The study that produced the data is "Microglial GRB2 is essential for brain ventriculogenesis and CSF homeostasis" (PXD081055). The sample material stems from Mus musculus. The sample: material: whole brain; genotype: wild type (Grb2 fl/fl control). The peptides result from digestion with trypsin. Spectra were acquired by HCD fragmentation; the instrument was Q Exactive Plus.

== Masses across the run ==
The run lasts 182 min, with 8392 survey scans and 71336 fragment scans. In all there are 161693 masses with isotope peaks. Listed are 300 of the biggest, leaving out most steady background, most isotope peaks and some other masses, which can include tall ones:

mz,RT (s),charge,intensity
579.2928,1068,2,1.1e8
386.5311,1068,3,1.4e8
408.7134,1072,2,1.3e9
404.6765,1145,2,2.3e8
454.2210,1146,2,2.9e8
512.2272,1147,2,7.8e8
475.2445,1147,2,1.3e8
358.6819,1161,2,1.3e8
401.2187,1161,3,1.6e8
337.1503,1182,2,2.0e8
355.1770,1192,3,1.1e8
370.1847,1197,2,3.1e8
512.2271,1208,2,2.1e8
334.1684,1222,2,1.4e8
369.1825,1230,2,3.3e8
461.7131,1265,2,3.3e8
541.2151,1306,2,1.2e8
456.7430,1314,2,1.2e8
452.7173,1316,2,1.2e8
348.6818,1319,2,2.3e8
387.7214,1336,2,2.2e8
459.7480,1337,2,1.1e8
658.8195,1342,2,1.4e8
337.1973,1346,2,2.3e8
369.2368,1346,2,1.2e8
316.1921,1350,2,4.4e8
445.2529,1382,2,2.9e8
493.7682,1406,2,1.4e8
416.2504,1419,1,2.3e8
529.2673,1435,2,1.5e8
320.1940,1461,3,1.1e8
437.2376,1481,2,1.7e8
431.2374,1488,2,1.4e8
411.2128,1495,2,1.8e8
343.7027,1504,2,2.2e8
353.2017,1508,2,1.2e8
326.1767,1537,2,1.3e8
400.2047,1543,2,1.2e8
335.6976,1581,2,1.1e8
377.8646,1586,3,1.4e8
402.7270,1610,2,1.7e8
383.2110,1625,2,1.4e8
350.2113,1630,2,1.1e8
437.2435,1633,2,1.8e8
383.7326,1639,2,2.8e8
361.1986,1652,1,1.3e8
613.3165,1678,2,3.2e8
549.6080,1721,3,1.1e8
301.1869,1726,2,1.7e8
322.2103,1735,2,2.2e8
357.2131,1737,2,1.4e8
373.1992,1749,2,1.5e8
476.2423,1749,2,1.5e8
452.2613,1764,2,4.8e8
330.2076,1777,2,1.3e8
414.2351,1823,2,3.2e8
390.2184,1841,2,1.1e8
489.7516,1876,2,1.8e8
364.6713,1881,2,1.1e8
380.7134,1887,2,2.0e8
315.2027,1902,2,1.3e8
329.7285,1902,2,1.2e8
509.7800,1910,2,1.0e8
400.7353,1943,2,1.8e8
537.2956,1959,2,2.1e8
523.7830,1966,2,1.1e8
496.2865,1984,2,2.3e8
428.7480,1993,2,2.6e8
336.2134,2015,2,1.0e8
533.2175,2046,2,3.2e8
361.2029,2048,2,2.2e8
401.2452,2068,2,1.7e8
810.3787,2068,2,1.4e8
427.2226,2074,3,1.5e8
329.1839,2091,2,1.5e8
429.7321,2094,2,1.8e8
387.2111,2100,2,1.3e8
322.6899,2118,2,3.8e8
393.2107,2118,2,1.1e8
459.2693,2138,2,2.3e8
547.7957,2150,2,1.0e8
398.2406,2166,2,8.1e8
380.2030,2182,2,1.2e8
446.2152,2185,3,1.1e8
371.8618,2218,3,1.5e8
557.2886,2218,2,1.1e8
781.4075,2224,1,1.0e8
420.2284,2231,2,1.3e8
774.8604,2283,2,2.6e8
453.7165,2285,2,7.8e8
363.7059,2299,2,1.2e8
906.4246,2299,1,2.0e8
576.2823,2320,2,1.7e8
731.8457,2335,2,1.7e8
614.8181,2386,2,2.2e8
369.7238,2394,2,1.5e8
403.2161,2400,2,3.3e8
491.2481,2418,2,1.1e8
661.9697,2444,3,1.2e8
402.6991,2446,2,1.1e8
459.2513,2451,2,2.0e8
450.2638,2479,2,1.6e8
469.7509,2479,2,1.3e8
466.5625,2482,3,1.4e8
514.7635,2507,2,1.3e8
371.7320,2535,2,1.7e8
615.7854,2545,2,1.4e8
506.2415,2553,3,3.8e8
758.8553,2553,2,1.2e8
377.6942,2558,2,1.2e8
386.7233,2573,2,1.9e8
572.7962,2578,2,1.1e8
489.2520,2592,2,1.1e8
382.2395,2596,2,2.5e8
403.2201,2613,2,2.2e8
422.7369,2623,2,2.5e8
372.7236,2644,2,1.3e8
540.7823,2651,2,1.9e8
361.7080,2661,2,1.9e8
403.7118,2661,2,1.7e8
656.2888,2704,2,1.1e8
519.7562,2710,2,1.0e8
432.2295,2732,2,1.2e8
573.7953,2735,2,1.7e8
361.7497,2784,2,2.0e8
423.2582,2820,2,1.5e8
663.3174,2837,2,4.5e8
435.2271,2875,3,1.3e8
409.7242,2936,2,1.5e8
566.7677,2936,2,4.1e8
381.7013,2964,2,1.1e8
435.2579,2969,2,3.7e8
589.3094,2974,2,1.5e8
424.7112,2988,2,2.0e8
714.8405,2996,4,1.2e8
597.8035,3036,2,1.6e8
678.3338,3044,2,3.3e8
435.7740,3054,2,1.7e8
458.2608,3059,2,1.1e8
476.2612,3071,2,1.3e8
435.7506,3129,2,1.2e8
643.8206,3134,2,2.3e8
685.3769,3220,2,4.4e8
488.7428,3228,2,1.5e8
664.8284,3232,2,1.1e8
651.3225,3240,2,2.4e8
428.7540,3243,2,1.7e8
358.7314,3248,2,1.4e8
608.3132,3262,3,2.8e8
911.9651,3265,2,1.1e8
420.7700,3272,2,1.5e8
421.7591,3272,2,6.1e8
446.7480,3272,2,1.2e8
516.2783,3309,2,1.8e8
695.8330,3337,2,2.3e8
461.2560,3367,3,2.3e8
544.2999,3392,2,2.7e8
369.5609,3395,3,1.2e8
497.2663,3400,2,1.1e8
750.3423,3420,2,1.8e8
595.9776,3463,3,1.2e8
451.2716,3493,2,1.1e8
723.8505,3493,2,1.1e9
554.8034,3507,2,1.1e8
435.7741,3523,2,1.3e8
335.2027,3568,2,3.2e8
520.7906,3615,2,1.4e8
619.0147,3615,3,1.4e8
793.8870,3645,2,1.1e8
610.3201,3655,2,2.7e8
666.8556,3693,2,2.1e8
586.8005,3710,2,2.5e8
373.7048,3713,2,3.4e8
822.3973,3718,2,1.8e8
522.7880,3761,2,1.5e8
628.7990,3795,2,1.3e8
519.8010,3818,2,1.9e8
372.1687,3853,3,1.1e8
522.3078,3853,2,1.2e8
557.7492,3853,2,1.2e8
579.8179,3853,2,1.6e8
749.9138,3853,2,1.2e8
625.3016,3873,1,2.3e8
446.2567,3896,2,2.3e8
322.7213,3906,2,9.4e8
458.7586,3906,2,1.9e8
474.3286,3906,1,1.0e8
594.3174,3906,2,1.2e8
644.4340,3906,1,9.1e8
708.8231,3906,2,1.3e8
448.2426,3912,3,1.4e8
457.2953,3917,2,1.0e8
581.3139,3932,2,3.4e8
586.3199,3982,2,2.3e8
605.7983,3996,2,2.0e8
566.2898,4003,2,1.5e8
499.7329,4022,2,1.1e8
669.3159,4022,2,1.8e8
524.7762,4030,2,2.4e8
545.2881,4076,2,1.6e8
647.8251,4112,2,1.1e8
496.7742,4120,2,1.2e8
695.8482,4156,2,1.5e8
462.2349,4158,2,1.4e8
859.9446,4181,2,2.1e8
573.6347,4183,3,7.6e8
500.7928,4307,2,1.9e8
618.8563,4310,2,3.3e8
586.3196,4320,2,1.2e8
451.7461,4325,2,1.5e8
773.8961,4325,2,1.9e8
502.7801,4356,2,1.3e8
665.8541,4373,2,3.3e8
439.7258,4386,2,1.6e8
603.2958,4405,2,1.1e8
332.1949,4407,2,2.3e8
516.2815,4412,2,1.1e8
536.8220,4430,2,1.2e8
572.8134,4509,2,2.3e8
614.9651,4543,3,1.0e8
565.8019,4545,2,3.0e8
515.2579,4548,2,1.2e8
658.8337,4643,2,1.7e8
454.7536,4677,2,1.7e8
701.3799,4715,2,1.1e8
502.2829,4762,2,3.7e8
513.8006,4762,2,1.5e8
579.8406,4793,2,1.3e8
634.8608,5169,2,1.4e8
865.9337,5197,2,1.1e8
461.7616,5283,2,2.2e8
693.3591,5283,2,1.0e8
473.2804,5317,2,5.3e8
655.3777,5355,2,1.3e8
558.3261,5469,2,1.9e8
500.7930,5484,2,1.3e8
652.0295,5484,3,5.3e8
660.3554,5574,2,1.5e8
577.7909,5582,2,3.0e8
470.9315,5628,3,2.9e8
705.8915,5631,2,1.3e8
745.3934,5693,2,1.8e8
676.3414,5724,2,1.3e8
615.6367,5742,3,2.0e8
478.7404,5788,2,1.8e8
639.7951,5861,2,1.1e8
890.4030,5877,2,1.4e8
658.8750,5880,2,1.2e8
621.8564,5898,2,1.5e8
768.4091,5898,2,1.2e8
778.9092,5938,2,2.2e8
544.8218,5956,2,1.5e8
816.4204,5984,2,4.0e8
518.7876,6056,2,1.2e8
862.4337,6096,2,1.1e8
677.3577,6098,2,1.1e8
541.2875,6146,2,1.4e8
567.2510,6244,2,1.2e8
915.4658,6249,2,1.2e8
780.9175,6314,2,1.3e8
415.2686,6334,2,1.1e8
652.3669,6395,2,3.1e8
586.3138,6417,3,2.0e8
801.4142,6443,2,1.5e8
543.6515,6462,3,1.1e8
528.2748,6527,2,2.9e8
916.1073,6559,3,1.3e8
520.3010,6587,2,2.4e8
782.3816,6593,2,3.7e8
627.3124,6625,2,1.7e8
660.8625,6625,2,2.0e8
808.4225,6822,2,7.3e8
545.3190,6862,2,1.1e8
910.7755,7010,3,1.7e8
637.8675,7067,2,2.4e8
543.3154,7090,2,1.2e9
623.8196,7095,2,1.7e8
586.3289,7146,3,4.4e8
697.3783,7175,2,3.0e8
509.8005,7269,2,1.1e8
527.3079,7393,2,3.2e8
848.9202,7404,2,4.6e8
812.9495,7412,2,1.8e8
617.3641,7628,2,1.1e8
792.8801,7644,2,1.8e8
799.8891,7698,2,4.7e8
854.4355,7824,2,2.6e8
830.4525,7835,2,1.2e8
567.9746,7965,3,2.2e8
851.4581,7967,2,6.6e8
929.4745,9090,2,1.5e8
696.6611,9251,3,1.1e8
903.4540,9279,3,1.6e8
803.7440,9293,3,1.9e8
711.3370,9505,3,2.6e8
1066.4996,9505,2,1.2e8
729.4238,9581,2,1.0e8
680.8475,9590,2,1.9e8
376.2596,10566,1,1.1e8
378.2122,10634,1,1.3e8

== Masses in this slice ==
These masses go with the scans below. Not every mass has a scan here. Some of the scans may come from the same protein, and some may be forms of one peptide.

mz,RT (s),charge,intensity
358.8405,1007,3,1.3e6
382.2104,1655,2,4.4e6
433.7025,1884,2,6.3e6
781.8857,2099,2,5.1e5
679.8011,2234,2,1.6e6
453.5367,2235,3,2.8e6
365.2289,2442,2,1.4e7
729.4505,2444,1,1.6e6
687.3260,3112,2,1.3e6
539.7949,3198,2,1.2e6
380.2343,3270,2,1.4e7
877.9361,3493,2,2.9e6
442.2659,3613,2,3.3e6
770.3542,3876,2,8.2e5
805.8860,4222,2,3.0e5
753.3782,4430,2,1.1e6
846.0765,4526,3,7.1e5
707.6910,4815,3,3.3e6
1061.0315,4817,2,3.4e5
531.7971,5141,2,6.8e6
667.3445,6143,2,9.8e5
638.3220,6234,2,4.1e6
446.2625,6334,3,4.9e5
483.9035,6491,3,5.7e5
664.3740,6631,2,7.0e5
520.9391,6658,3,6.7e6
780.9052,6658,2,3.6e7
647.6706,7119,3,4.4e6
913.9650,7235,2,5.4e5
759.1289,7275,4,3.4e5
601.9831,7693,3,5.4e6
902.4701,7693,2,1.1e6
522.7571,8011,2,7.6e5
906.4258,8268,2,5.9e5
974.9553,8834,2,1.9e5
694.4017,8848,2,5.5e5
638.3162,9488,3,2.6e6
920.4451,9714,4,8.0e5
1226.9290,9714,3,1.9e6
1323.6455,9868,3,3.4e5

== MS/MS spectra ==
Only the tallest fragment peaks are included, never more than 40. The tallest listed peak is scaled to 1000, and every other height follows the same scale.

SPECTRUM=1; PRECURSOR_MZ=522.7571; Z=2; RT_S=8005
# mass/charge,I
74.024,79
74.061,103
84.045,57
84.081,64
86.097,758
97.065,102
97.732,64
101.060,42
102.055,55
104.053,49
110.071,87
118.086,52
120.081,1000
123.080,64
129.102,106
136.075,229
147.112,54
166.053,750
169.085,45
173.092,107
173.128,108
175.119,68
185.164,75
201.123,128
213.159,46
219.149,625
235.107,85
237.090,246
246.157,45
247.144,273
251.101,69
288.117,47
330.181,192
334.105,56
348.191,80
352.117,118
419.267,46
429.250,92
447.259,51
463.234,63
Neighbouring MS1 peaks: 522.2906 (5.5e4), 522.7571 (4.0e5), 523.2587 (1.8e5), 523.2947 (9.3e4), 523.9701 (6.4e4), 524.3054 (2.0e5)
Fragment matches:
166.053: y1 +M(+15.99)
237.090: y2 +A
352.117: y3 +D
247.144: b2 +FV
102.055: y1-CH4SO
173.092: y2-CH4SO
288.117: y3-CH4SO
334.105: y3-H2O
463.234: b4-H2O
219.149: a2
173.128: internal SL-CO
185.164: internal LV-CO
201.123: internal SL
213.159: internal LV
235.107: internal FS
330.181: internal FSL-H2O
348.191: internal FSL
447.259: internal VFSL
86.097: Imm-L/I
104.053: Imm-M
120.081: Imm-F
ID: FVFSLVDAM(+15.99)
Conf.: secure, 98%

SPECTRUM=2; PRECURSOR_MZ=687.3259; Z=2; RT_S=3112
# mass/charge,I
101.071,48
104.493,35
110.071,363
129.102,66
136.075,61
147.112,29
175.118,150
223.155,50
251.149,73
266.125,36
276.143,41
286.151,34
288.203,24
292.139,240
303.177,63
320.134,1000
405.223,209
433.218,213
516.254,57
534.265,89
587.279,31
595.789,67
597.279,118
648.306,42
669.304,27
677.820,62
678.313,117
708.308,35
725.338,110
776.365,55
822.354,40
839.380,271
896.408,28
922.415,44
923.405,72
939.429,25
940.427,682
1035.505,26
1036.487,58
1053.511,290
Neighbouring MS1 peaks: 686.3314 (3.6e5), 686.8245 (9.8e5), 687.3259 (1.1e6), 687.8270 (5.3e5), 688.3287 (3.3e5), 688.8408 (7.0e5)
Fragment matches:
175.118: y1 +R
940.427: y8
1053.511: y9 +L
433.218: b4
922.415: y8-H2O
923.405: y8-NH3
1035.505: y9-H2O
1036.487: y9-NH3
677.820: prec-H2O++
678.313: prec-NH3++
ID: TAM(+15.99)LSLTDDSFR with an M+1 precursor
Conf.: uncertain, 55%

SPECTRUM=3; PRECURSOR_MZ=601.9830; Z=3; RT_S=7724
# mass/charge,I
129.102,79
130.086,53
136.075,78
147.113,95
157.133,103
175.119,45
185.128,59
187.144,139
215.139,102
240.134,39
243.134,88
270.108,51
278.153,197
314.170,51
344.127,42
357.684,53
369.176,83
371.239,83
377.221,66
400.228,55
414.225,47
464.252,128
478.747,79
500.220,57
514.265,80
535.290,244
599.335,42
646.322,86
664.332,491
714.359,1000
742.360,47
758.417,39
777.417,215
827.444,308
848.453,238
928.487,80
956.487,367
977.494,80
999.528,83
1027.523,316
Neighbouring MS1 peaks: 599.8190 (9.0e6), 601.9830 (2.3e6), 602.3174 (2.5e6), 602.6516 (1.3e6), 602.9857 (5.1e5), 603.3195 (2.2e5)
Fragment matches:
147.113: y1 +K
278.153: y2 +M
377.221: y3 +V
464.252: y4 +S
535.290: y5 +A
664.332: y6 +E
777.417: y7 +I
848.453: y8 +A
977.494: y9 +E
215.139: b2 +TI
371.239: b3 +R
599.335: b5 +PM
714.359: b6 +D
357.684: b6++
827.444: b7 +I
414.225: b7++
956.487: b8 +E
478.747: b8++
1027.523: b9 +A
514.265: b9++
129.102: y1-H2O
130.086: y1-NH3
646.322: y6-H2O
187.144: a2
928.487: a8
999.528: a9
157.133: internal AI-CO
185.128: internal AI
243.134: internal IE
314.170: internal IEA
344.127: internal PMD
ID: TIRPMDIEAIEASVMK
Conf.: secure, 99%

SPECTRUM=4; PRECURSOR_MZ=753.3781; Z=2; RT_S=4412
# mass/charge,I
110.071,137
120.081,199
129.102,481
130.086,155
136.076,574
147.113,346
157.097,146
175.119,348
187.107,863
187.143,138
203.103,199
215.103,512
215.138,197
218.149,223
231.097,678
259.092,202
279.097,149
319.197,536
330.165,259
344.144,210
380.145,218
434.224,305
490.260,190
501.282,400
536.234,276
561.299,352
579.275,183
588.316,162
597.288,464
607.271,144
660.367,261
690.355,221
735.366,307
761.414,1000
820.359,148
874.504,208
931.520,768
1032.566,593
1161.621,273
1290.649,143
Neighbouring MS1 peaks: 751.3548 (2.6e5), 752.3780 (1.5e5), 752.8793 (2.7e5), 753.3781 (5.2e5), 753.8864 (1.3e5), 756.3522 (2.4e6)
Fragment matches:
175.119: y1 +R
490.260: y4 +SVE
561.299: y5 +A
660.367: y6 +V
761.414: y7 +T
874.504: y8 +I
931.520: y9 +G
1032.566: y10 +T
1161.621: y11 +E
1290.649: y12 +E
215.103: b2 +DV
344.144: b3 +E
187.107: a2
187.143: internal IT-CO
203.103: internal ET-CO
215.138: internal IT
231.097: internal ET
259.092: internal EE
ID: DVEETGITVASVER with an M+1 precursor
Conf.: probable, 90%

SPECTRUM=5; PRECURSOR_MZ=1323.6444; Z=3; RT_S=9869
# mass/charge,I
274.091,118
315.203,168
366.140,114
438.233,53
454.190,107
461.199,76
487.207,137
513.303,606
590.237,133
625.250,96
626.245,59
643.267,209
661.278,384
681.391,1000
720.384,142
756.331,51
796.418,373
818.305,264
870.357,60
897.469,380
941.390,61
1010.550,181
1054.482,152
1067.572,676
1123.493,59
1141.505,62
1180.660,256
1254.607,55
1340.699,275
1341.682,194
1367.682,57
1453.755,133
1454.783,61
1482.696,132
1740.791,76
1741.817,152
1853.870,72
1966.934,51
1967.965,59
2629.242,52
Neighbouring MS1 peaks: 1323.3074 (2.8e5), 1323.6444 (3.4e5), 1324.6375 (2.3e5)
Fragment matches:
315.203: y3 +APK
513.303: y5 +PT
681.391: y7 +PA
796.418: y8 +D
897.469: y9 +T
1010.550: y10 +L
1067.572: y11 +G
1180.660: y12 +L
1340.699: y13 +C(+57.02)
461.199: b5
590.237: b6 +E
661.278: b7 +A
643.267: b7-H2O
438.233: internal PAPTA
454.190: internal PPGSD
487.207: internal LDEE
ID: SSSQAEAPPGSDSTNNALSLLDEELLC(+57.02)LGLTDPAPTAPK with an M+2 precursor
Conf.: favoured, 80%
Also possible: SSSQAEAPPGSDSTNN(+0.98)ALSLLDEELLC(+57.02)LGLTDPAPTAPK with an M+1 precursor [outside chance, 5%]
The extra dalton could be deamidation or an isotope peak.

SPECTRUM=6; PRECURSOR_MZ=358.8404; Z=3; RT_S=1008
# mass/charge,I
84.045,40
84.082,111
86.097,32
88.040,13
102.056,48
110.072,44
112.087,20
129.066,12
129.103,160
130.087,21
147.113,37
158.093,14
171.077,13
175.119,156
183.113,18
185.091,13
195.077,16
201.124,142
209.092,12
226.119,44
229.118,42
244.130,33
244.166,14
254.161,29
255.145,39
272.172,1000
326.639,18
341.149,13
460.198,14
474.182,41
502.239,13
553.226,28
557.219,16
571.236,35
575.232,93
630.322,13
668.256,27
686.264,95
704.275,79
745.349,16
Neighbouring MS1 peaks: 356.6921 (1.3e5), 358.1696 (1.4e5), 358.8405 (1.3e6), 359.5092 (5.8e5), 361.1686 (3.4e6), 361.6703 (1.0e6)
Fragment matches:
175.119: y1 +R
272.172: y2 +P
630.322: y5 +KDD
745.349: y6 +D
229.118: b2 +VE
158.093: y1-NH3
254.161: y2-H2O
255.145: y2-NH3
201.124: a2
244.130: internal DK
474.182: internal DKDD
84.045: Imm-E-H2O
84.082: Imm-K-NH3
88.040: Imm-D
102.056: Imm-E
112.087: Imm-R-NH3
ID: VETDKDDPR
Conf.: secure, 99%

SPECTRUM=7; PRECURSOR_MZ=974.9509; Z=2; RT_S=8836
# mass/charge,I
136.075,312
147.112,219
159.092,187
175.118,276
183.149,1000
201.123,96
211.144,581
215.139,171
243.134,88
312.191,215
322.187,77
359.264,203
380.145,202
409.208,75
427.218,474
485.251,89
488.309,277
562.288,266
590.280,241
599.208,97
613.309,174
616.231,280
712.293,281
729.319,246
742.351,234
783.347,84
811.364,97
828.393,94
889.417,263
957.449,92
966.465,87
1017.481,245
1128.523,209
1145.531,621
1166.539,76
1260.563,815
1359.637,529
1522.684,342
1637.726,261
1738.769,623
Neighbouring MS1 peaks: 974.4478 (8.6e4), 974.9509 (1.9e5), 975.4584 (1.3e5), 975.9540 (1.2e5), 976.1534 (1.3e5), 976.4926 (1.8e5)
Fragment matches: no assignments
ID: not identified

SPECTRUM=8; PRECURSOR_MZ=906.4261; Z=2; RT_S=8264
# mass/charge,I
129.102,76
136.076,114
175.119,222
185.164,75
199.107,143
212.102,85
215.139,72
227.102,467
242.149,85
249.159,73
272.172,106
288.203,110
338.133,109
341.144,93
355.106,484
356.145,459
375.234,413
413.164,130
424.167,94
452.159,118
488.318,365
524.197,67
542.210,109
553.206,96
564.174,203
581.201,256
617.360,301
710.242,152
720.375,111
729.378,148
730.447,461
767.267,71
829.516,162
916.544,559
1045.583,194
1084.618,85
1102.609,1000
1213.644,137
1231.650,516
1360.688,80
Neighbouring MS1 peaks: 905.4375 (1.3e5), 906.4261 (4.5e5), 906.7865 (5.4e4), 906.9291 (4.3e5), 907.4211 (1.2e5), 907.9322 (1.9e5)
Fragment matches:
175.119: y1 +R
288.203: y2 +L
375.234: y3 +S
488.318: y4 +L
617.360: y5 +E
730.447: y6 +L
829.516: y7 +V
916.544: y8 +S
1045.583: y9 +E
1102.609: y10 +G
1231.650: y11 +E
1360.688: y12 +E
729.378: y13++ +P
355.106: b3 +C(+39.99)PN
452.159: b4 +P
581.201: b5 +E
710.242: b6 +E
767.267: b7 +G
1213.644: y11-H2O
720.375: y13-H2O++
564.174: b5-NH3
424.167: a4
553.206: a5
199.107: internal PE-CO
212.102: internal PN
227.102: internal PE
338.133: internal PEE-H2O
341.144: internal NPE
356.145: internal PEE
413.164: internal PEEG
542.210: internal PEEGE
ID: C(+39.99)PNPEEGESVLELSLR
Conf.: favoured, 70%

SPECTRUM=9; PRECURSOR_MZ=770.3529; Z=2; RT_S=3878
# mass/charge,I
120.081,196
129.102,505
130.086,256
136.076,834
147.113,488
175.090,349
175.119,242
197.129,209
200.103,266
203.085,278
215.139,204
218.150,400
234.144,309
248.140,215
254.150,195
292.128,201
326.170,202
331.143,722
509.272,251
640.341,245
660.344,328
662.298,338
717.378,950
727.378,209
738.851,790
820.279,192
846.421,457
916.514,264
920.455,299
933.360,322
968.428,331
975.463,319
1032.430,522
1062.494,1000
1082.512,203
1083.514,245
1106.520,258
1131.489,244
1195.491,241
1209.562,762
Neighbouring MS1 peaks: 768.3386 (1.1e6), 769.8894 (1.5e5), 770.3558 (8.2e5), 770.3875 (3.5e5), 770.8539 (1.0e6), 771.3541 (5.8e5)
Fragment matches:
147.113: y1 +K
234.144: y2 +S
717.378: y7
846.421: y8 +E
975.463: y9 +E
1062.494: y10 +S
1209.562: y11 +F
203.085: b2 +MA
331.143: b3 +Q
129.102: y1-H2O
130.086: y1-NH3
175.090: a2
200.103: internal AQ
120.081: Imm-F
ID: MAQFSEEGPSELSK
Conf.: secure, 99%

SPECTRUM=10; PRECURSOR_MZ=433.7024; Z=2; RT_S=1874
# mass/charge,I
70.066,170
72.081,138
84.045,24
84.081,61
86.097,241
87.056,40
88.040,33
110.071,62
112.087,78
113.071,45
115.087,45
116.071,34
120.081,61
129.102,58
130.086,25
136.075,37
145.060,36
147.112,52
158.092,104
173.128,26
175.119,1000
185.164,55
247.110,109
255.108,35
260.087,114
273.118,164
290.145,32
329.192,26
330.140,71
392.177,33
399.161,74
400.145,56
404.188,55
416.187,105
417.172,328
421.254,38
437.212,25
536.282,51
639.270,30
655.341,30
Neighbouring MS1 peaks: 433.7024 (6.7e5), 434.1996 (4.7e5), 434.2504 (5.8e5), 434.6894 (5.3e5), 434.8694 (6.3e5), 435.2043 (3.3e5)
Fragment matches:
175.119: y1 +R
421.254: y3 +FV
536.282: y4 +D
158.092: y1-NH3
87.056: a1
72.081: Imm-V
84.045: Imm-E-H2O
88.040: Imm-D
112.087: Imm-R-NH3
120.081: Imm-F
ID: NSEDFVR
Conf.: favoured, 70%
Also possible: LNSDFDR [outside chance, 10%]
More than one peptide fits the precursor and some of the fragments.

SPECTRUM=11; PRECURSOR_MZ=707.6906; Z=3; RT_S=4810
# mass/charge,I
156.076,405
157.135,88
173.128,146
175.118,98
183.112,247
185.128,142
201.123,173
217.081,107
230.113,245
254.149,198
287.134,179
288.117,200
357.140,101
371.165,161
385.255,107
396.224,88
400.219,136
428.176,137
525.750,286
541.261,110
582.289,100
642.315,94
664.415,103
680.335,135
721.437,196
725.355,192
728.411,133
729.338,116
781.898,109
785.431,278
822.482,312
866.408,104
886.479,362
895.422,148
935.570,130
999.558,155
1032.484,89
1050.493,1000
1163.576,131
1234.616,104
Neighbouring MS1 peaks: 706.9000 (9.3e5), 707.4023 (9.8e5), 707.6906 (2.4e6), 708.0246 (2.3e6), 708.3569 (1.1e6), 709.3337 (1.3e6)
Fragment matches:
156.076: y1 +H
371.165: y3 +SQ
642.315: y6 +SAI
866.408: y8 +HS
1050.493: y10 +PS
525.750: y10++
1163.576: y11 +L
582.289: y11++
1234.616: y12 +A
725.355: y15++ +GSA
781.898: y16++ +L
201.123: b2 +LS
1032.484: y10-H2O
183.112: b2-H2O
254.149: b3-H2O
541.261: b6-H2O
173.128: a2
185.128: internal AL
217.081: internal SE
230.113: internal SAA
287.134: internal GSAA
288.117: internal ASE
400.219: internal AISQ
ID: LSASEALGSAALPSHSSAISQH
Conf.: secure, 99%

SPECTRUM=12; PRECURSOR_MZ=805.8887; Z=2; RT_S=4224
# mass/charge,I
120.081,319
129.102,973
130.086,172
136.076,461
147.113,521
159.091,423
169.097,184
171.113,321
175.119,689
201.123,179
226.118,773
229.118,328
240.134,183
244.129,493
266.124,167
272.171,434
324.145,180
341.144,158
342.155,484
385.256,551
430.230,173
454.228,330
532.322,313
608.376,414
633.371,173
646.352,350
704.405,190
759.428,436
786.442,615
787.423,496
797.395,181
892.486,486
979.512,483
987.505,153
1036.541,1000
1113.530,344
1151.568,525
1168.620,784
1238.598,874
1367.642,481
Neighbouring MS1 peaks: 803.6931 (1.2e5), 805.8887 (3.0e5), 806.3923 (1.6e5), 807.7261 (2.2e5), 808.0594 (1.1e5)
Fragment matches:
175.119: y1 +R
385.256: y3 +PL
532.322: y4 +F
633.371: y5 +T
704.405: y6 +A
892.486: y8 +ST
979.512: y9 +S
1036.541: y10 +G
1151.568: y11 +N(+0.98)
1238.598: y12 +S
1367.642: y13 +E
244.129: b3 +GSV
226.118: b3-H2O
201.123: internal VE-CO
229.118: internal VE
120.081: Imm-F
ID: GSVESN(+0.98)GSSTATFPLR
Conf.: secure, 99%

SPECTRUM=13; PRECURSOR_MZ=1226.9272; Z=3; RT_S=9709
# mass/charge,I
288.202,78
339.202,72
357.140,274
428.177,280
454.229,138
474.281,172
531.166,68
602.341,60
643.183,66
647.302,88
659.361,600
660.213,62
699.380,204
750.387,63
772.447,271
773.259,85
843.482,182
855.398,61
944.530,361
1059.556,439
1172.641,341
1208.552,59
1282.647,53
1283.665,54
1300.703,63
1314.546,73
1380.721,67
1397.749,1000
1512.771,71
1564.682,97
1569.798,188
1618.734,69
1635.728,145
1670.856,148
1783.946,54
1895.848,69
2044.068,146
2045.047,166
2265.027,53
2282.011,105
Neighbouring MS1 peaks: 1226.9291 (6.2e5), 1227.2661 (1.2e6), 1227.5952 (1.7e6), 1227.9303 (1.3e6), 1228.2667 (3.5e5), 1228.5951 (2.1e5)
Fragment matches:
288.202: y2 +LR
474.281: y3 +W
602.341: y4 +Q
659.361: y5 +G
772.447: y6 +I
843.482: y7 +A
944.530: y8 +T
1059.556: y9 +D
1172.641: y10 +L
1300.703: y11 +Q
1397.749: y12 +P
699.380: y12++
1512.771: y13 +D
1569.798: y14 +G
1670.856: y15 +T
1783.946: y16 +L
2044.068: y18 +PY
357.140: b3 +(+42.01)-AEN
428.177: b4 +A
773.259: b7 +DDD
1314.546: b12
1564.682: b14 +LH
1635.728: b15 +A
1895.848: b17 +PY
2282.011: b21
1283.665: y11-NH3
1380.721: y12-NH3
339.202: internal PQL
454.229: internal DPQL
647.302: internal PYLTGD
ID: (+42.01)-AENADDDLNSNLLHAPYLTGDPQLDTAIGQWLR
Conf.: secure, 99%

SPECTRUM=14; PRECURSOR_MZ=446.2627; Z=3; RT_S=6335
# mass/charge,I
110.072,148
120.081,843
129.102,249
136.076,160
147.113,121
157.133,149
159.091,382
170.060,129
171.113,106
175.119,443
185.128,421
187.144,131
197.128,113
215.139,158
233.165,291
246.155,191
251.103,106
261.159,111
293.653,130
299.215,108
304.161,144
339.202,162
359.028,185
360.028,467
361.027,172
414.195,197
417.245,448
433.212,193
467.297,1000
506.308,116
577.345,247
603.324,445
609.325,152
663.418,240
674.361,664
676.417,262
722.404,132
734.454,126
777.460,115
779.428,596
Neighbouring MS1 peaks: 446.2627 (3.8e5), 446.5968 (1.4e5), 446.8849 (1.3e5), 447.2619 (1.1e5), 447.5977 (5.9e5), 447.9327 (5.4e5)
Fragment matches:
175.119: y1 +R
304.161: y2 +E
417.245: y3 +L
603.324: y4 +W
674.361: y5 +A
467.297: b5
663.418: b7 +PV
734.454: b8 +A
293.653: y4-NH3++
339.202: internal PGAL
159.091: Imm-W
ID: KPGALPVAWLER
Conf.: secure, 99%

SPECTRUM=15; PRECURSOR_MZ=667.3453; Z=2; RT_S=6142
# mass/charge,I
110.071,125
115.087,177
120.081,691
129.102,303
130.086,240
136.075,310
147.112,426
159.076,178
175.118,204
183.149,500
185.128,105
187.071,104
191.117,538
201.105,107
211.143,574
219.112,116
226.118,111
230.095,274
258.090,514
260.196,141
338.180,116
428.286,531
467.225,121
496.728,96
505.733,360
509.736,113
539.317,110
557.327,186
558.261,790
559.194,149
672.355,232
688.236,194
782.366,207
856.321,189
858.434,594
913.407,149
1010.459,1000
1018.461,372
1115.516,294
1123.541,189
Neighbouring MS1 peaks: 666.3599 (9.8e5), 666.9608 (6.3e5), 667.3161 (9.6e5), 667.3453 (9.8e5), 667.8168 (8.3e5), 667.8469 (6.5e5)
Fragment matches:
175.118: y1 +R
338.180: y2 +Y
467.225: y3 +E
782.366: y6 +TVD
913.407: y7 +M
1010.459: y8 +P
505.733: y8++
1123.541: y9 +L
211.143: b2 +IP
496.728: y8-H2O++
183.149: a2
136.075: Imm-Y
ID: IPLPMTVDEYR
Conf.: secure, 99%

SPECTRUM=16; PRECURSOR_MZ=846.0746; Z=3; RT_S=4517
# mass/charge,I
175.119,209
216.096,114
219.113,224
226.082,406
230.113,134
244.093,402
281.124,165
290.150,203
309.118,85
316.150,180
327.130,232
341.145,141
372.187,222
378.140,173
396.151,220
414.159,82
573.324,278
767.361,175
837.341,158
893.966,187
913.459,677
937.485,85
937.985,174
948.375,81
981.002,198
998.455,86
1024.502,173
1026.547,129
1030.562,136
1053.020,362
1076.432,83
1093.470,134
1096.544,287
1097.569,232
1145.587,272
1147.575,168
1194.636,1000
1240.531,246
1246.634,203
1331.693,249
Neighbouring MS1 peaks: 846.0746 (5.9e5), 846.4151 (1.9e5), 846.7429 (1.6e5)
Fragment matches:
573.324: y5
913.459: y8 +PNE
1026.547: y9 +L
1097.569: y10 +A
1194.636: y11 +P
1331.693: y12 +H
893.966: y16++
937.485: y17++ +S
981.002: y18++ +S
1053.020: y20++ +GS
1096.544: y21++ +S
244.093: b2 +EN
226.082: b2-H2O
327.130: b3-H2O
414.159: b4-H2O
216.096: a2
316.150: internal SLD
341.145: internal PNE
937.985: y17++ isotope
ID: ENTSGSSSLDQVHPALPNEPTVEK
Conf.: secure, 99%

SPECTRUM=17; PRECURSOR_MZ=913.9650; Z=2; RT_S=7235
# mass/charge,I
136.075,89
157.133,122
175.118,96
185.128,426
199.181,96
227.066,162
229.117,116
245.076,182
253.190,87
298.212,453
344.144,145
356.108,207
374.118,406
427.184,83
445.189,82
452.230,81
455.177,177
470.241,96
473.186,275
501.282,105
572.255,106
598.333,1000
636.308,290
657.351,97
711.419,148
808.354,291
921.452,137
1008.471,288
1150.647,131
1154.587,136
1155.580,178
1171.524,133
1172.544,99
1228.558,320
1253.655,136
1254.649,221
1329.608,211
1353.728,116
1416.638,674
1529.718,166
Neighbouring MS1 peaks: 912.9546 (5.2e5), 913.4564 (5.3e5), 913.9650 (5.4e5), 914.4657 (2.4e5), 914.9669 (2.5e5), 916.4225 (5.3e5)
Fragment matches:
175.118: y1 +R
636.308: y5
808.354: y7 +GD
1008.471: y9 +SL
1171.524: y10 +Y
1228.558: y11 +G
1329.608: y12 +T
1416.638: y13 +S
1529.718: y14 +I
185.128: b2 +AL
298.212: b3 +L
157.133: a2
136.075: Imm-Y
ID: ALLISTGYSLGDAEFNR
Conf.: secure, 99%
Probably co-isolated: EDEVVVNDVDLPPWAK [z=2] - b2 245.076, b3 374.118, b4 473.186, y4 501.282, b5 572.255, y5 598.333, y6 711.419, y10 1154.587, y11 1253.655

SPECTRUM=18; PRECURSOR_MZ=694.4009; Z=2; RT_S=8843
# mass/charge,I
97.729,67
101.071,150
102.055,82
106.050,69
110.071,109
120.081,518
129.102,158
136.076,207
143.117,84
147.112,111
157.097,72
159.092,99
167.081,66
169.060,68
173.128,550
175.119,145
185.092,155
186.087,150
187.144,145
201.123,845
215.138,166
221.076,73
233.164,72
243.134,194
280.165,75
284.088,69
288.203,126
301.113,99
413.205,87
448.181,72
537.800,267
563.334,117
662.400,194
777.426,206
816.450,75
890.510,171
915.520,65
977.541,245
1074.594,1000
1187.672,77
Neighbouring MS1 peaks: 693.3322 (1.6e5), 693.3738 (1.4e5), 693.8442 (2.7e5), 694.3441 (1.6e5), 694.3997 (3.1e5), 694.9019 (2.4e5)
Fragment matches:
175.119: y1 +R
288.203: y2 +L
563.334: y4 +FQ
662.400: y5 +V
777.426: y6 +D
890.510: y7 +L
977.541: y8 +S
1074.594: y9 +P
537.800: y9++
1187.672: y10 +I
201.123: b2 +TV
173.128: a2
157.097: internal PS-CO
167.081: internal PS-H2O
185.092: internal PS
413.205: internal PSLD
101.071: Imm-Q
120.081: Imm-F
ID: TVIPSLDVFQLR
Conf.: secure, 99%

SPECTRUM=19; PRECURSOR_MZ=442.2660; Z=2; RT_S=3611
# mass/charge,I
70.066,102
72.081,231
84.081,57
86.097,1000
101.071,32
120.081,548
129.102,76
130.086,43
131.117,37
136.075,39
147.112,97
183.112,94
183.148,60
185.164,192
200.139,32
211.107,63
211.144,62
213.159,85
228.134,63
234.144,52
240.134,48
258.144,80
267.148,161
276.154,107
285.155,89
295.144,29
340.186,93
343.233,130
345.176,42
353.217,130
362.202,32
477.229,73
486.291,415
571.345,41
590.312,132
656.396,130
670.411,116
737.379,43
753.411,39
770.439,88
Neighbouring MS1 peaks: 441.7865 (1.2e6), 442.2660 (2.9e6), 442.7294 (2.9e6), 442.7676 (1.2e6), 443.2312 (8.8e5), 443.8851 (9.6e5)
Fragment matches:
147.112: y1 +K
276.154: y2 +E
486.291: y4 +PI
656.396: y6 +GL
770.439: y7 +N
228.134: b2 +LN
285.155: b3 +G
129.102: y1-H2O
130.086: y1-NH3
258.144: y2-H2O
753.411: y7-NH3
211.107: b2-NH3
200.139: a2
183.148: internal LP-CO
211.144: internal LP
340.186: internal PIE
70.066: Imm-P
84.081: Imm-K-NH3
86.097: Imm-L/I
ID: LNGLPIEK
Conf.: secure, 99%

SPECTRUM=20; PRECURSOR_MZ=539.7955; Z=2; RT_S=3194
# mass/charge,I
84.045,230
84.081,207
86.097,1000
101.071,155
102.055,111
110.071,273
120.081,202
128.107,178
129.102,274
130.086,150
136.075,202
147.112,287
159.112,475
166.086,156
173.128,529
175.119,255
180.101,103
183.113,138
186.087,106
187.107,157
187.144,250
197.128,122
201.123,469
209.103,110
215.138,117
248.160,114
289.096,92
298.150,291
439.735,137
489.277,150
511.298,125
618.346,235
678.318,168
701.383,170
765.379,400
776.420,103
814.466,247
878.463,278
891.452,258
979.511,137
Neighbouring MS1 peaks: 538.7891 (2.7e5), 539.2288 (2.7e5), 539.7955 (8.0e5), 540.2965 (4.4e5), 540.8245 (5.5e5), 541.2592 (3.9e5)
Fragment matches:
147.112: y1 +K
248.160: y2 +T
618.346: y5 +EQL
765.379: y6 +M(+15.99)
878.463: y7 +L
439.735: y7++
979.511: y8 +T
201.123: b2 +VT
129.102: y1-H2O
130.086: y1-NH3
701.383: y6-CH4SO
814.466: y7-CH4SO
183.113: b2-H2O
173.128: a2
187.144: internal TL-CO
197.128: internal TL-H2O
215.138: internal TL
84.045: Imm-E-H2O
84.081: Imm-K-NH3
86.097: Imm-L/I
101.071: Imm-Q
102.055: Imm-E
ID: VTLM(+15.99)EQLTK
Conf.: secure, 99%

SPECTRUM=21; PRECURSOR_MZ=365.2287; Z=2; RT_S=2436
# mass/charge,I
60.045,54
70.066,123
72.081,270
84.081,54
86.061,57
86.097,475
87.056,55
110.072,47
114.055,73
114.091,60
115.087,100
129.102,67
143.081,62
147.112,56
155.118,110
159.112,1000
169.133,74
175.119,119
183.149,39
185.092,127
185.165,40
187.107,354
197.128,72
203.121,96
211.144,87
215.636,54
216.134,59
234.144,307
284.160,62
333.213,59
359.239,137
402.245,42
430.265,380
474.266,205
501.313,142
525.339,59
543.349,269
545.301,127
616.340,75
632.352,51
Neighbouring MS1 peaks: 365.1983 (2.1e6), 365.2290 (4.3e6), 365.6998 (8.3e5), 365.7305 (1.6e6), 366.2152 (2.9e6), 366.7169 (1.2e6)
Fragment matches:
147.112: y1 +K
234.144: y2 +S
333.213: y3 +V
430.265: y4 +P
215.636: y4++
543.349: y5 +L
187.107: b2 +SV
129.102: y1-H2O
216.134: y2-H2O
525.339: y5-H2O
60.045: a1
159.112: a2
169.133: internal PV-CO
183.149: internal LP-CO
197.128: internal PV
211.144: internal LP
284.160: internal PVS
70.066: Imm-P
72.081: Imm-V
84.081: Imm-K-NH3
86.097: Imm-L/I
ID: SVLPVSK
Conf.: secure, 99%

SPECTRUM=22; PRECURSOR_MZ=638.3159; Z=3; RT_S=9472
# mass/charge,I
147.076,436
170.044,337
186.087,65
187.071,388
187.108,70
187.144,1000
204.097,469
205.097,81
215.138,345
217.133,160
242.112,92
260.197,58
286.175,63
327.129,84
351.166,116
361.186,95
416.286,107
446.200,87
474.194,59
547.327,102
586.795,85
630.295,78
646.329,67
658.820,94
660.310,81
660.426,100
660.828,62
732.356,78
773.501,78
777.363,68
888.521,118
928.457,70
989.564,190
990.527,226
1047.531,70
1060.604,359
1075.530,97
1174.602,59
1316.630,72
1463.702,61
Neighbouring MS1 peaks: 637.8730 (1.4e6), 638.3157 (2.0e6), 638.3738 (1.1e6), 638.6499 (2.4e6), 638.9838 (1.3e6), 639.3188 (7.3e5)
Fragment matches: no assignments
ID: unidentified
Seems to contain ions of: TLATDILMGVLK [z=2] - b2 215.138, y2 260.197, b3 286.175, y4 416.286, y5 547.327, y7 773.501, y8 888.521, y9 989.564, y10 1060.604

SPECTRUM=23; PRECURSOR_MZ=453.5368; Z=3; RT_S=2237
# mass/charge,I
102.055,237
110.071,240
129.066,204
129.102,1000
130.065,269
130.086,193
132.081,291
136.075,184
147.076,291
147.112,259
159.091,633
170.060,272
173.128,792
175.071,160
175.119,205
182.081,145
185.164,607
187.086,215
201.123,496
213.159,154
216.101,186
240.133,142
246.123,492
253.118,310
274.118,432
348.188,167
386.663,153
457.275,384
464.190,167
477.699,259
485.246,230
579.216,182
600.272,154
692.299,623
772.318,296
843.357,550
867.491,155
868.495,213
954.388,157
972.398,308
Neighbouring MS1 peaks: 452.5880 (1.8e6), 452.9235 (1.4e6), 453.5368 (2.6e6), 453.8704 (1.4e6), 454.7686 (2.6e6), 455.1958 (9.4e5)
Fragment matches:
147.112: y1 +K
348.188: y3 +NS
485.246: y4 +H
600.272: y5 +D
772.318: y7 +GD
386.663: y7++
843.357: y8 +A
972.398: y9 +E
201.123: b2 +LS
129.102: y1-H2O
130.086: y1-NH3
954.388: y9-H2O
477.699: y9-H2O++
173.128: a2
102.055: Imm-E
110.071: Imm-H
159.091: Imm-W
ID: LSWEAGDDHNSK
Conf.: secure, 99%

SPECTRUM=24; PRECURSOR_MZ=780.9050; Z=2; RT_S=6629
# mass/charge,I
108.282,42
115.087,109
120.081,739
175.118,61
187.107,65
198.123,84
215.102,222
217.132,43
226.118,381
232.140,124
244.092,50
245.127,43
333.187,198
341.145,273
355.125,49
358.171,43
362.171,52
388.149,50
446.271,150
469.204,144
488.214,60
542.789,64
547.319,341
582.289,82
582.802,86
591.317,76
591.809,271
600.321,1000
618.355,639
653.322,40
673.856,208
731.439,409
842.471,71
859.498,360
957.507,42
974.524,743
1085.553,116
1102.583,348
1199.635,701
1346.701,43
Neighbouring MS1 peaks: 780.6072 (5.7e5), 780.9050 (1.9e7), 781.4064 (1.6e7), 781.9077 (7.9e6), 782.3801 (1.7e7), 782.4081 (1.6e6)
Fragment matches:
175.118: y1 +R
232.140: y2 +G
333.187: y3 +T
446.271: y4 +L
547.319: y5 +T
618.355: y6 +A
731.439: y7 +L
859.498: y8 +Q
974.524: y9 +D
1102.583: y10 +Q
1199.635: y11 +P
600.321: y11++
1346.701: y12 +F
673.856: y12++
215.102: b2 +VD
362.171: b3 +F
842.471: y8-NH3
957.507: y9-NH3
1085.553: y10-NH3
542.789: y10-H2O++
591.317: y11-H2O++
591.809: y11-NH3++
187.107: a2
198.123: internal PQ-CO
217.132: internal FP-CO
226.118: internal PQ
244.092: internal QD
245.127: internal FP
341.145: internal PQD
469.204: internal PQDQ
488.214: internal DFPQ
582.289: internal PQDQL
653.322: internal PQDQLA
120.081: Imm-F
ID: VDFPQDQLATLTGR
Conf.: secure, 99%

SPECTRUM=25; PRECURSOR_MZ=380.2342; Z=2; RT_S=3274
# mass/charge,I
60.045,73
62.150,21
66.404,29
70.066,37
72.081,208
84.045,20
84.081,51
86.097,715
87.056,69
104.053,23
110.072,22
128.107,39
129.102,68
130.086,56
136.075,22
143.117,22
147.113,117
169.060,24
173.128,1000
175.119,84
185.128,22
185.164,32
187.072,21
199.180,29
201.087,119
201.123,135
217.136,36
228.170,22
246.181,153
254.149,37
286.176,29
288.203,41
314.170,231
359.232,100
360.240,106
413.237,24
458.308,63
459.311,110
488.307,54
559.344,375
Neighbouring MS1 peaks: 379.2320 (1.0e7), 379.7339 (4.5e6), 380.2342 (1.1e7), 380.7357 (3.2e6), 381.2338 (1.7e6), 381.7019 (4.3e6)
Fragment matches:
147.113: y1 +K
246.181: y2 +V
488.307: y4 +EI
559.344: y5 +A
201.123: b2 +SL
129.102: y1-H2O
130.086: y1-NH3
228.170: y2-H2O
254.149: b3-H2O
60.045: a1
173.128: a2
185.128: internal LA
201.087: internal AE
314.170: internal LAE
413.237: internal AEIV
72.081: Imm-V
84.045: Imm-E-H2O
84.081: Imm-K-NH3
86.097: Imm-L/I
ID: SLAEIVK
Conf.: uncertain, 60%

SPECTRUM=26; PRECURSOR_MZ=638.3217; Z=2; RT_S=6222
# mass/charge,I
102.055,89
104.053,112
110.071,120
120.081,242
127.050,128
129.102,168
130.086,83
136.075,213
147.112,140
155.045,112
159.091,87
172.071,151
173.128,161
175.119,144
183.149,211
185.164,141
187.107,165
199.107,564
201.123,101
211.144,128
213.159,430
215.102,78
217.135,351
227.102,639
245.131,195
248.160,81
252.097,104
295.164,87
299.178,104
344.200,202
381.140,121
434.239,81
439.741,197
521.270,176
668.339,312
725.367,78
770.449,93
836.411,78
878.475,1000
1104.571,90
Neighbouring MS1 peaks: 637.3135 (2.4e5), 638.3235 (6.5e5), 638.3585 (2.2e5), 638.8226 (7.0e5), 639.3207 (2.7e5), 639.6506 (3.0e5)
Fragment matches:
147.112: y1 +K
248.160: y2 +T
434.239: y3 +W
521.270: y4 +S
668.339: y5 +F
878.475: y7 +PI
439.741: y7++
1104.571: y9 +PE
172.071: b2 +GN
129.102: y1-H2O
130.086: y1-NH3
155.045: b2-NH3
252.097: b3-NH3
381.140: b4-NH3
102.055: Imm-E
120.081: Imm-F
159.091: Imm-W
ID: GNPEPIFSWTK
Conf.: secure, 99%

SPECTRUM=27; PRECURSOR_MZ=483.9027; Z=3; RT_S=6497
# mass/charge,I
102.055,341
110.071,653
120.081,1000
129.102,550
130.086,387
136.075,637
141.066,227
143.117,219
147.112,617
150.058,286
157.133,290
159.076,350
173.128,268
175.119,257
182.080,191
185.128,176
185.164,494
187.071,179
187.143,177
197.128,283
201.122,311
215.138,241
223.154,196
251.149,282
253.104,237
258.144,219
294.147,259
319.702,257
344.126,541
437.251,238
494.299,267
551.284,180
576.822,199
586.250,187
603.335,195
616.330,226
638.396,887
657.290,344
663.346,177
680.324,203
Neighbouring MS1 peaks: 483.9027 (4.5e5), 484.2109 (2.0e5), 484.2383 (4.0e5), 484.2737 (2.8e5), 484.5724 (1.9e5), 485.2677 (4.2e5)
Fragment matches:
147.112: y1 +K
294.147: y2 +M(+15.99)
551.284: y5 +ASV
680.324: y6 +E
344.126: b3 +PMD
586.250: b5 +IE
657.290: b6 +A
129.102: y1-H2O
130.086: y1-NH3
616.330: y6-CH4SO
258.144: internal ASV
102.055: Imm-E
ID: PMDIEAIEASVM(+15.99)K
Conf.: secure, 99%

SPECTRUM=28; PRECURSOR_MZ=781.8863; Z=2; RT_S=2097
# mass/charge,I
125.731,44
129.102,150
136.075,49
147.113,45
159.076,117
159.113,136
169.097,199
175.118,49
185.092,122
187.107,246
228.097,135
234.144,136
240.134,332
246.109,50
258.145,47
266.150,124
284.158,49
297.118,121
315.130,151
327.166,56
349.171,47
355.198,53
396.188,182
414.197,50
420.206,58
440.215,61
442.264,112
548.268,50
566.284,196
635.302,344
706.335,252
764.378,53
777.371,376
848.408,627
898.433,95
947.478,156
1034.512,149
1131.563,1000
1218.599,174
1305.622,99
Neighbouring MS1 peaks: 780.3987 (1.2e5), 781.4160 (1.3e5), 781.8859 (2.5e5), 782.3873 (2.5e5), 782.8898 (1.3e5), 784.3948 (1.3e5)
Fragment matches:
147.113: y1 +K
234.144: y2 +S
349.171: y3 +D
420.206: y4 +A
548.268: y5 +Q
635.302: y6 +S
706.335: y7 +A
777.371: y8 +A
848.408: y9 +A
947.478: y10 +V
1034.512: y11 +S
1131.563: y12 +P
566.284: y12++
1218.599: y13 +S
1305.622: y14 +S
187.107: b2 +VS
258.145: b3 +A
129.102: y1-H2O
169.097: b2-H2O
240.134: b3-H2O
327.166: b4-H2O
414.197: b5-H2O
159.113: a2
159.076: internal SA
185.092: internal SP
228.097: internal SAS-H2O
246.109: internal SAS
266.150: internal PSV-H2O
284.158: internal PSV
315.130: internal QAD
355.198: internal PSVA
ID: VSASSPSVAAASQADSK
Conf.: secure, 99%

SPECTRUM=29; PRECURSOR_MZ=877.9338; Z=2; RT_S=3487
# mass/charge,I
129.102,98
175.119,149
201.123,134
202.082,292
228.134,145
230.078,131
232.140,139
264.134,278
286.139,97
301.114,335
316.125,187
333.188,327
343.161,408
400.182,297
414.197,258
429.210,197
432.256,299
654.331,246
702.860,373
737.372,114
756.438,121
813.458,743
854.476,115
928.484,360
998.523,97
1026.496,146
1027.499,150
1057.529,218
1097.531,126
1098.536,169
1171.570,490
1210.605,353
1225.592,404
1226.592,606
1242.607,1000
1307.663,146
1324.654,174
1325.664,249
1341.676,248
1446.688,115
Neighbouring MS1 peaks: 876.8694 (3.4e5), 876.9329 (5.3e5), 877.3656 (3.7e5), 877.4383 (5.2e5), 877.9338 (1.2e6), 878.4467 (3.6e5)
Fragment matches:
175.119: y1 +R
232.140: y2 +G
333.188: y3 +T
432.256: y4 +V
756.438: y7 +PQV
813.458: y8 +G
928.484: y9 +D
1057.529: y10 +E
1171.570: y11 +N
1242.607: y12 +A
1341.676: y13 +V
228.134: b2 +IN
343.161: b3 +D
414.197: b4 +A
1324.654: y13-NH3
201.123: internal VT
202.082: internal ND-CO
230.078: internal ND
286.139: internal DAV
301.114: internal NDA
400.182: internal NDAV
1325.664: y13-NH3 isotope
ID: INDAVANEDGPQVVTGR
Conf.: secure, 99%

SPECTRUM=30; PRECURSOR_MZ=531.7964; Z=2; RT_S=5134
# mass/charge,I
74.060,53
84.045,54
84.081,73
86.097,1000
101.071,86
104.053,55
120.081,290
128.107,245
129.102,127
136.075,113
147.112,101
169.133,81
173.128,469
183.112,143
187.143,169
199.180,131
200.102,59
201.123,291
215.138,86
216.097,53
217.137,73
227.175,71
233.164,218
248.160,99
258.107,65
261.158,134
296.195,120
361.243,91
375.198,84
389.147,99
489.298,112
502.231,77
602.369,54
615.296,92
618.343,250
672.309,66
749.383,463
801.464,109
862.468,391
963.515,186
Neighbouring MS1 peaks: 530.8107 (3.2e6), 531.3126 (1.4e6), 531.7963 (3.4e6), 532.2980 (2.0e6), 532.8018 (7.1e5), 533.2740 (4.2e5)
Against scan 20, the neutral mass is about 16.00 Da lighter. The peaks in common include that scan's b2, y1, y2 and y5. Shifted by that mass: scan 20's y6 to 749.383, y7 to 862.468, y8 to 963.515.
Fragment matches:
147.112: y1 +K
248.160: y2 +T
361.243: y3 +L
489.298: y4 +Q
618.343: y5 +E
749.383: y6 +M
375.198: y6++
862.468: y7 +L
963.515: y8 +T
201.123: b2 +VT
129.102: y1-H2O
183.112: b2-H2O
296.195: b3-H2O
173.128: a2
187.143: internal TL-CO
215.138: internal TL
258.107: internal EQ
389.147: internal MEQ
502.231: internal LMEQ
74.060: Imm-T
84.045: Imm-E-H2O
84.081: Imm-K-NH3
86.097: Imm-L/I
101.071: Imm-Q
104.053: Imm-M
ID: VTLMEQLTK
Conf.: secure, 99%

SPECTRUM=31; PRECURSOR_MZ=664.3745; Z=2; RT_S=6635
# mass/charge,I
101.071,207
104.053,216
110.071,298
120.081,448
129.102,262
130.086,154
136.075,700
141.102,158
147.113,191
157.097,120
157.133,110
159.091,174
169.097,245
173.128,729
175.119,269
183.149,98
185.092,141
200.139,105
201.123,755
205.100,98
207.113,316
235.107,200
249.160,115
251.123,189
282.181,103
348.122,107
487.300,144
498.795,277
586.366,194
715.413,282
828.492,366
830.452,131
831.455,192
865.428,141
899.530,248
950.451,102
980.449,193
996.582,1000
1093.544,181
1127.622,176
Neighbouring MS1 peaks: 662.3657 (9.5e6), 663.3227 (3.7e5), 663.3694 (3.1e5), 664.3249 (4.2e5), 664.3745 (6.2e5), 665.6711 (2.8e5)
Fragment matches:
175.119: y1 +R
487.300: y4 +AQL
586.366: y5 +V
715.413: y6 +E
828.492: y7 +L
899.530: y8 +A
996.582: y9 +P
498.795: y9++
1127.622: y10 +M
201.123: b2 +TV
173.128: a2
141.102: internal PA-CO
169.097: internal PA
282.181: internal PAL
101.071: Imm-Q
104.053: Imm-M
ID: TVMPALEVAQLR
Conf.: secure, 99%

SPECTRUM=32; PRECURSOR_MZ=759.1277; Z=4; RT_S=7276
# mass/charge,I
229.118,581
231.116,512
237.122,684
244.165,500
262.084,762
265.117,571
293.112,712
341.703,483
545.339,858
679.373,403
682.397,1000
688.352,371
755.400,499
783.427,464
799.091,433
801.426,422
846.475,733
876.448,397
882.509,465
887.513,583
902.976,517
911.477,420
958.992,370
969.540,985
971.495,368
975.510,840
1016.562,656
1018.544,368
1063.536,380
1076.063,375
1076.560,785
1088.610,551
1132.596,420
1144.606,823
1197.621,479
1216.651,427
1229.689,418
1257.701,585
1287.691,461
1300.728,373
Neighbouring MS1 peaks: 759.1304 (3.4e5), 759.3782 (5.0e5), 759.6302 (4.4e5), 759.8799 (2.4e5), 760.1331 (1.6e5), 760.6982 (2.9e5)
Fragment matches:
545.339: y5
682.397: y6 +H
341.703: y6++
882.509: y8 +SL
969.540: y9 +S
1229.689: y11 +FL
1300.728: y12 +A
783.427: y14++ +HQ
911.477: y16++ +QQ
1018.544: y18++ +TI
679.373: y18+++
1076.063: y19++ +D
1132.596: y20++ +L
755.400: y20+++
902.976: y16-NH3++
1076.560: y19++ isotope
ID: SDSSTYELDTIQQHQAFLSSLHASVLR
Conf.: probable, 90%

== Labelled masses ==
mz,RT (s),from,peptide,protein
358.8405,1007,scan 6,VETDKDDPR,Robo2 (or a close relative)
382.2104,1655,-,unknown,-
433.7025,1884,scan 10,NSEDFVR (uncertain),"Tbck, if the peptide is right"
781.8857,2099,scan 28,VSASSPSVAAASQADSK,Nr3c1
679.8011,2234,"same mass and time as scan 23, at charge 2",LSWEAGDDHNSK,Chl1
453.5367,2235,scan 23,LSWEAGDDHNSK,Chl1
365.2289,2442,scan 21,SVLPVSK,Pgm2l1
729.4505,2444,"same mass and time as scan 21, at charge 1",SVLPVSK,Pgm2l1
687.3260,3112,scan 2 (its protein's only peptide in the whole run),TAM(+15.99)LSLTDDSFR with an M+1 precursor (uncertain),"Ppp4r4, if the peptide is right (rests on one peptide)"
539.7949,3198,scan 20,VTLM(+15.99)EQLTK,Pgm2l1
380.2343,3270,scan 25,SLAEIVK (uncertain),-
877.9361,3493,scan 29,INDAVANEDGPQVVTGR,Pitpnm2
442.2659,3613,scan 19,LNGLPIEK,Chl1
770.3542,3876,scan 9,MAQFSEEGPSELSK,Pitpnm2
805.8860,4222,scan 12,GSVESN(+0.98)GSSTATFPLR,Chl1
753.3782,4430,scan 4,DVEETGITVASVER with an M+1 precursor,-
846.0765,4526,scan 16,ENTSGSSSLDQVHPALPNEPTVEK,Pja2
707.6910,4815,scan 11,LSASEALGSAALPSHSSAISQH,Kgd4
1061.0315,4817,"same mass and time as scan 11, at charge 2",LSASEALGSAALPSHSSAISQH,Kgd4
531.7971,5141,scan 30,VTLMEQLTK,Pgm2l1
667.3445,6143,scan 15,IPLPMTVDEYR,Pitpnm2
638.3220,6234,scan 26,GNPEPIFSWTK,Chl1
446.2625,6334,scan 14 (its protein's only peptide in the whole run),KPGALPVAWLER,Gpaa1 (rests on one peptide)
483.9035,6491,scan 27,PMDIEAIEASVM(+15.99)K,Pdhb
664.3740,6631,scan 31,TVMPALEVAQLR,Pitpnm1
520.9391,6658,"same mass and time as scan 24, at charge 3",VDFPQDQLATLTGR,Mdh2
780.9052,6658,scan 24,VDFPQDQLATLTGR,Mdh2
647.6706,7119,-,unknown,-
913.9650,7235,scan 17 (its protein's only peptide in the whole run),ALLISTGYSLGDAEFNR,Actn4 (rests on one peptide)
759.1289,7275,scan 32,SDSSTYELDTIQQHQAFLSSLHASVLR,Pitpnm2
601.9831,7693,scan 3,TIRPMDIEAIEASVMK,Pdhb
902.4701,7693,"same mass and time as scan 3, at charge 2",TIRPMDIEAIEASVMK,Pdhb
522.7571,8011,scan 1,FVFSLVDAM(+15.99),Mdh2
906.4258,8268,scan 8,C(+39.99)PNPEEGESVLELSLR (uncertain),"Pgm2l1, if the peptide is right"
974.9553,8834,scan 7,unknown,-
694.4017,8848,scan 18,TVIPSLDVFQLR,Pitpnm2
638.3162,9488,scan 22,unknown,-
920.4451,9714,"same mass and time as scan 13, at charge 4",(+42.01)-AENADDDLNSNLLHAPYLTGDPQLDTAIGQWLR,Pgm2l1
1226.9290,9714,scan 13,(+42.01)-AENADDDLNSNLLHAPYLTGDPQLDTAIGQWLR,Pgm2l1
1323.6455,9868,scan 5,SSSQAEAPPGSDSTNNALSLLDEELLC(+57.02)LGLTDPAPTAPK with an M+2 precursor (uncertain),Gga3

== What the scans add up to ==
- Scans 1 and 24: 2 peptides of Malate dehydrogenase, mitochondrial (Mdh2, P08249). These scans cover residues 216-229 and 258-266 of its 338 residues.
- Scans 3 and 27: 2 peptides of Pyruvate dehydrogenase E1 component subunit beta, mitochondrial (Pdhb, Q9D051). These scans cover residues 270-285 of its 359 residues.
- Scans 9, 15, 18, 29 and 32: 5 peptides of Membrane-associated phosphatidylinositol transfer protein 2 (Pitpnm2, Q6ZPQ6). These scans cover residues 8-18, 257-270, 652-678, 724-735 and 993-1009 of its 1335 residues.
- Scans 12, 19, 23 and 26: 4 peptides of Neural cell adhesion molecule L1-like protein (Chl1, P70232). These scans cover residues 61-71, 366-373, 630-641 and 1193-1208 of its 1209 residues.
- Scans 13, 20, 21 and 30: 3 peptides of Glucose 1,6-bisphosphate synthase (Pgm2l1, Q8CAA7). These scans cover residues 2-34, 468-476 and 543-549 of its 621 residues. Scan 8 may belong here too.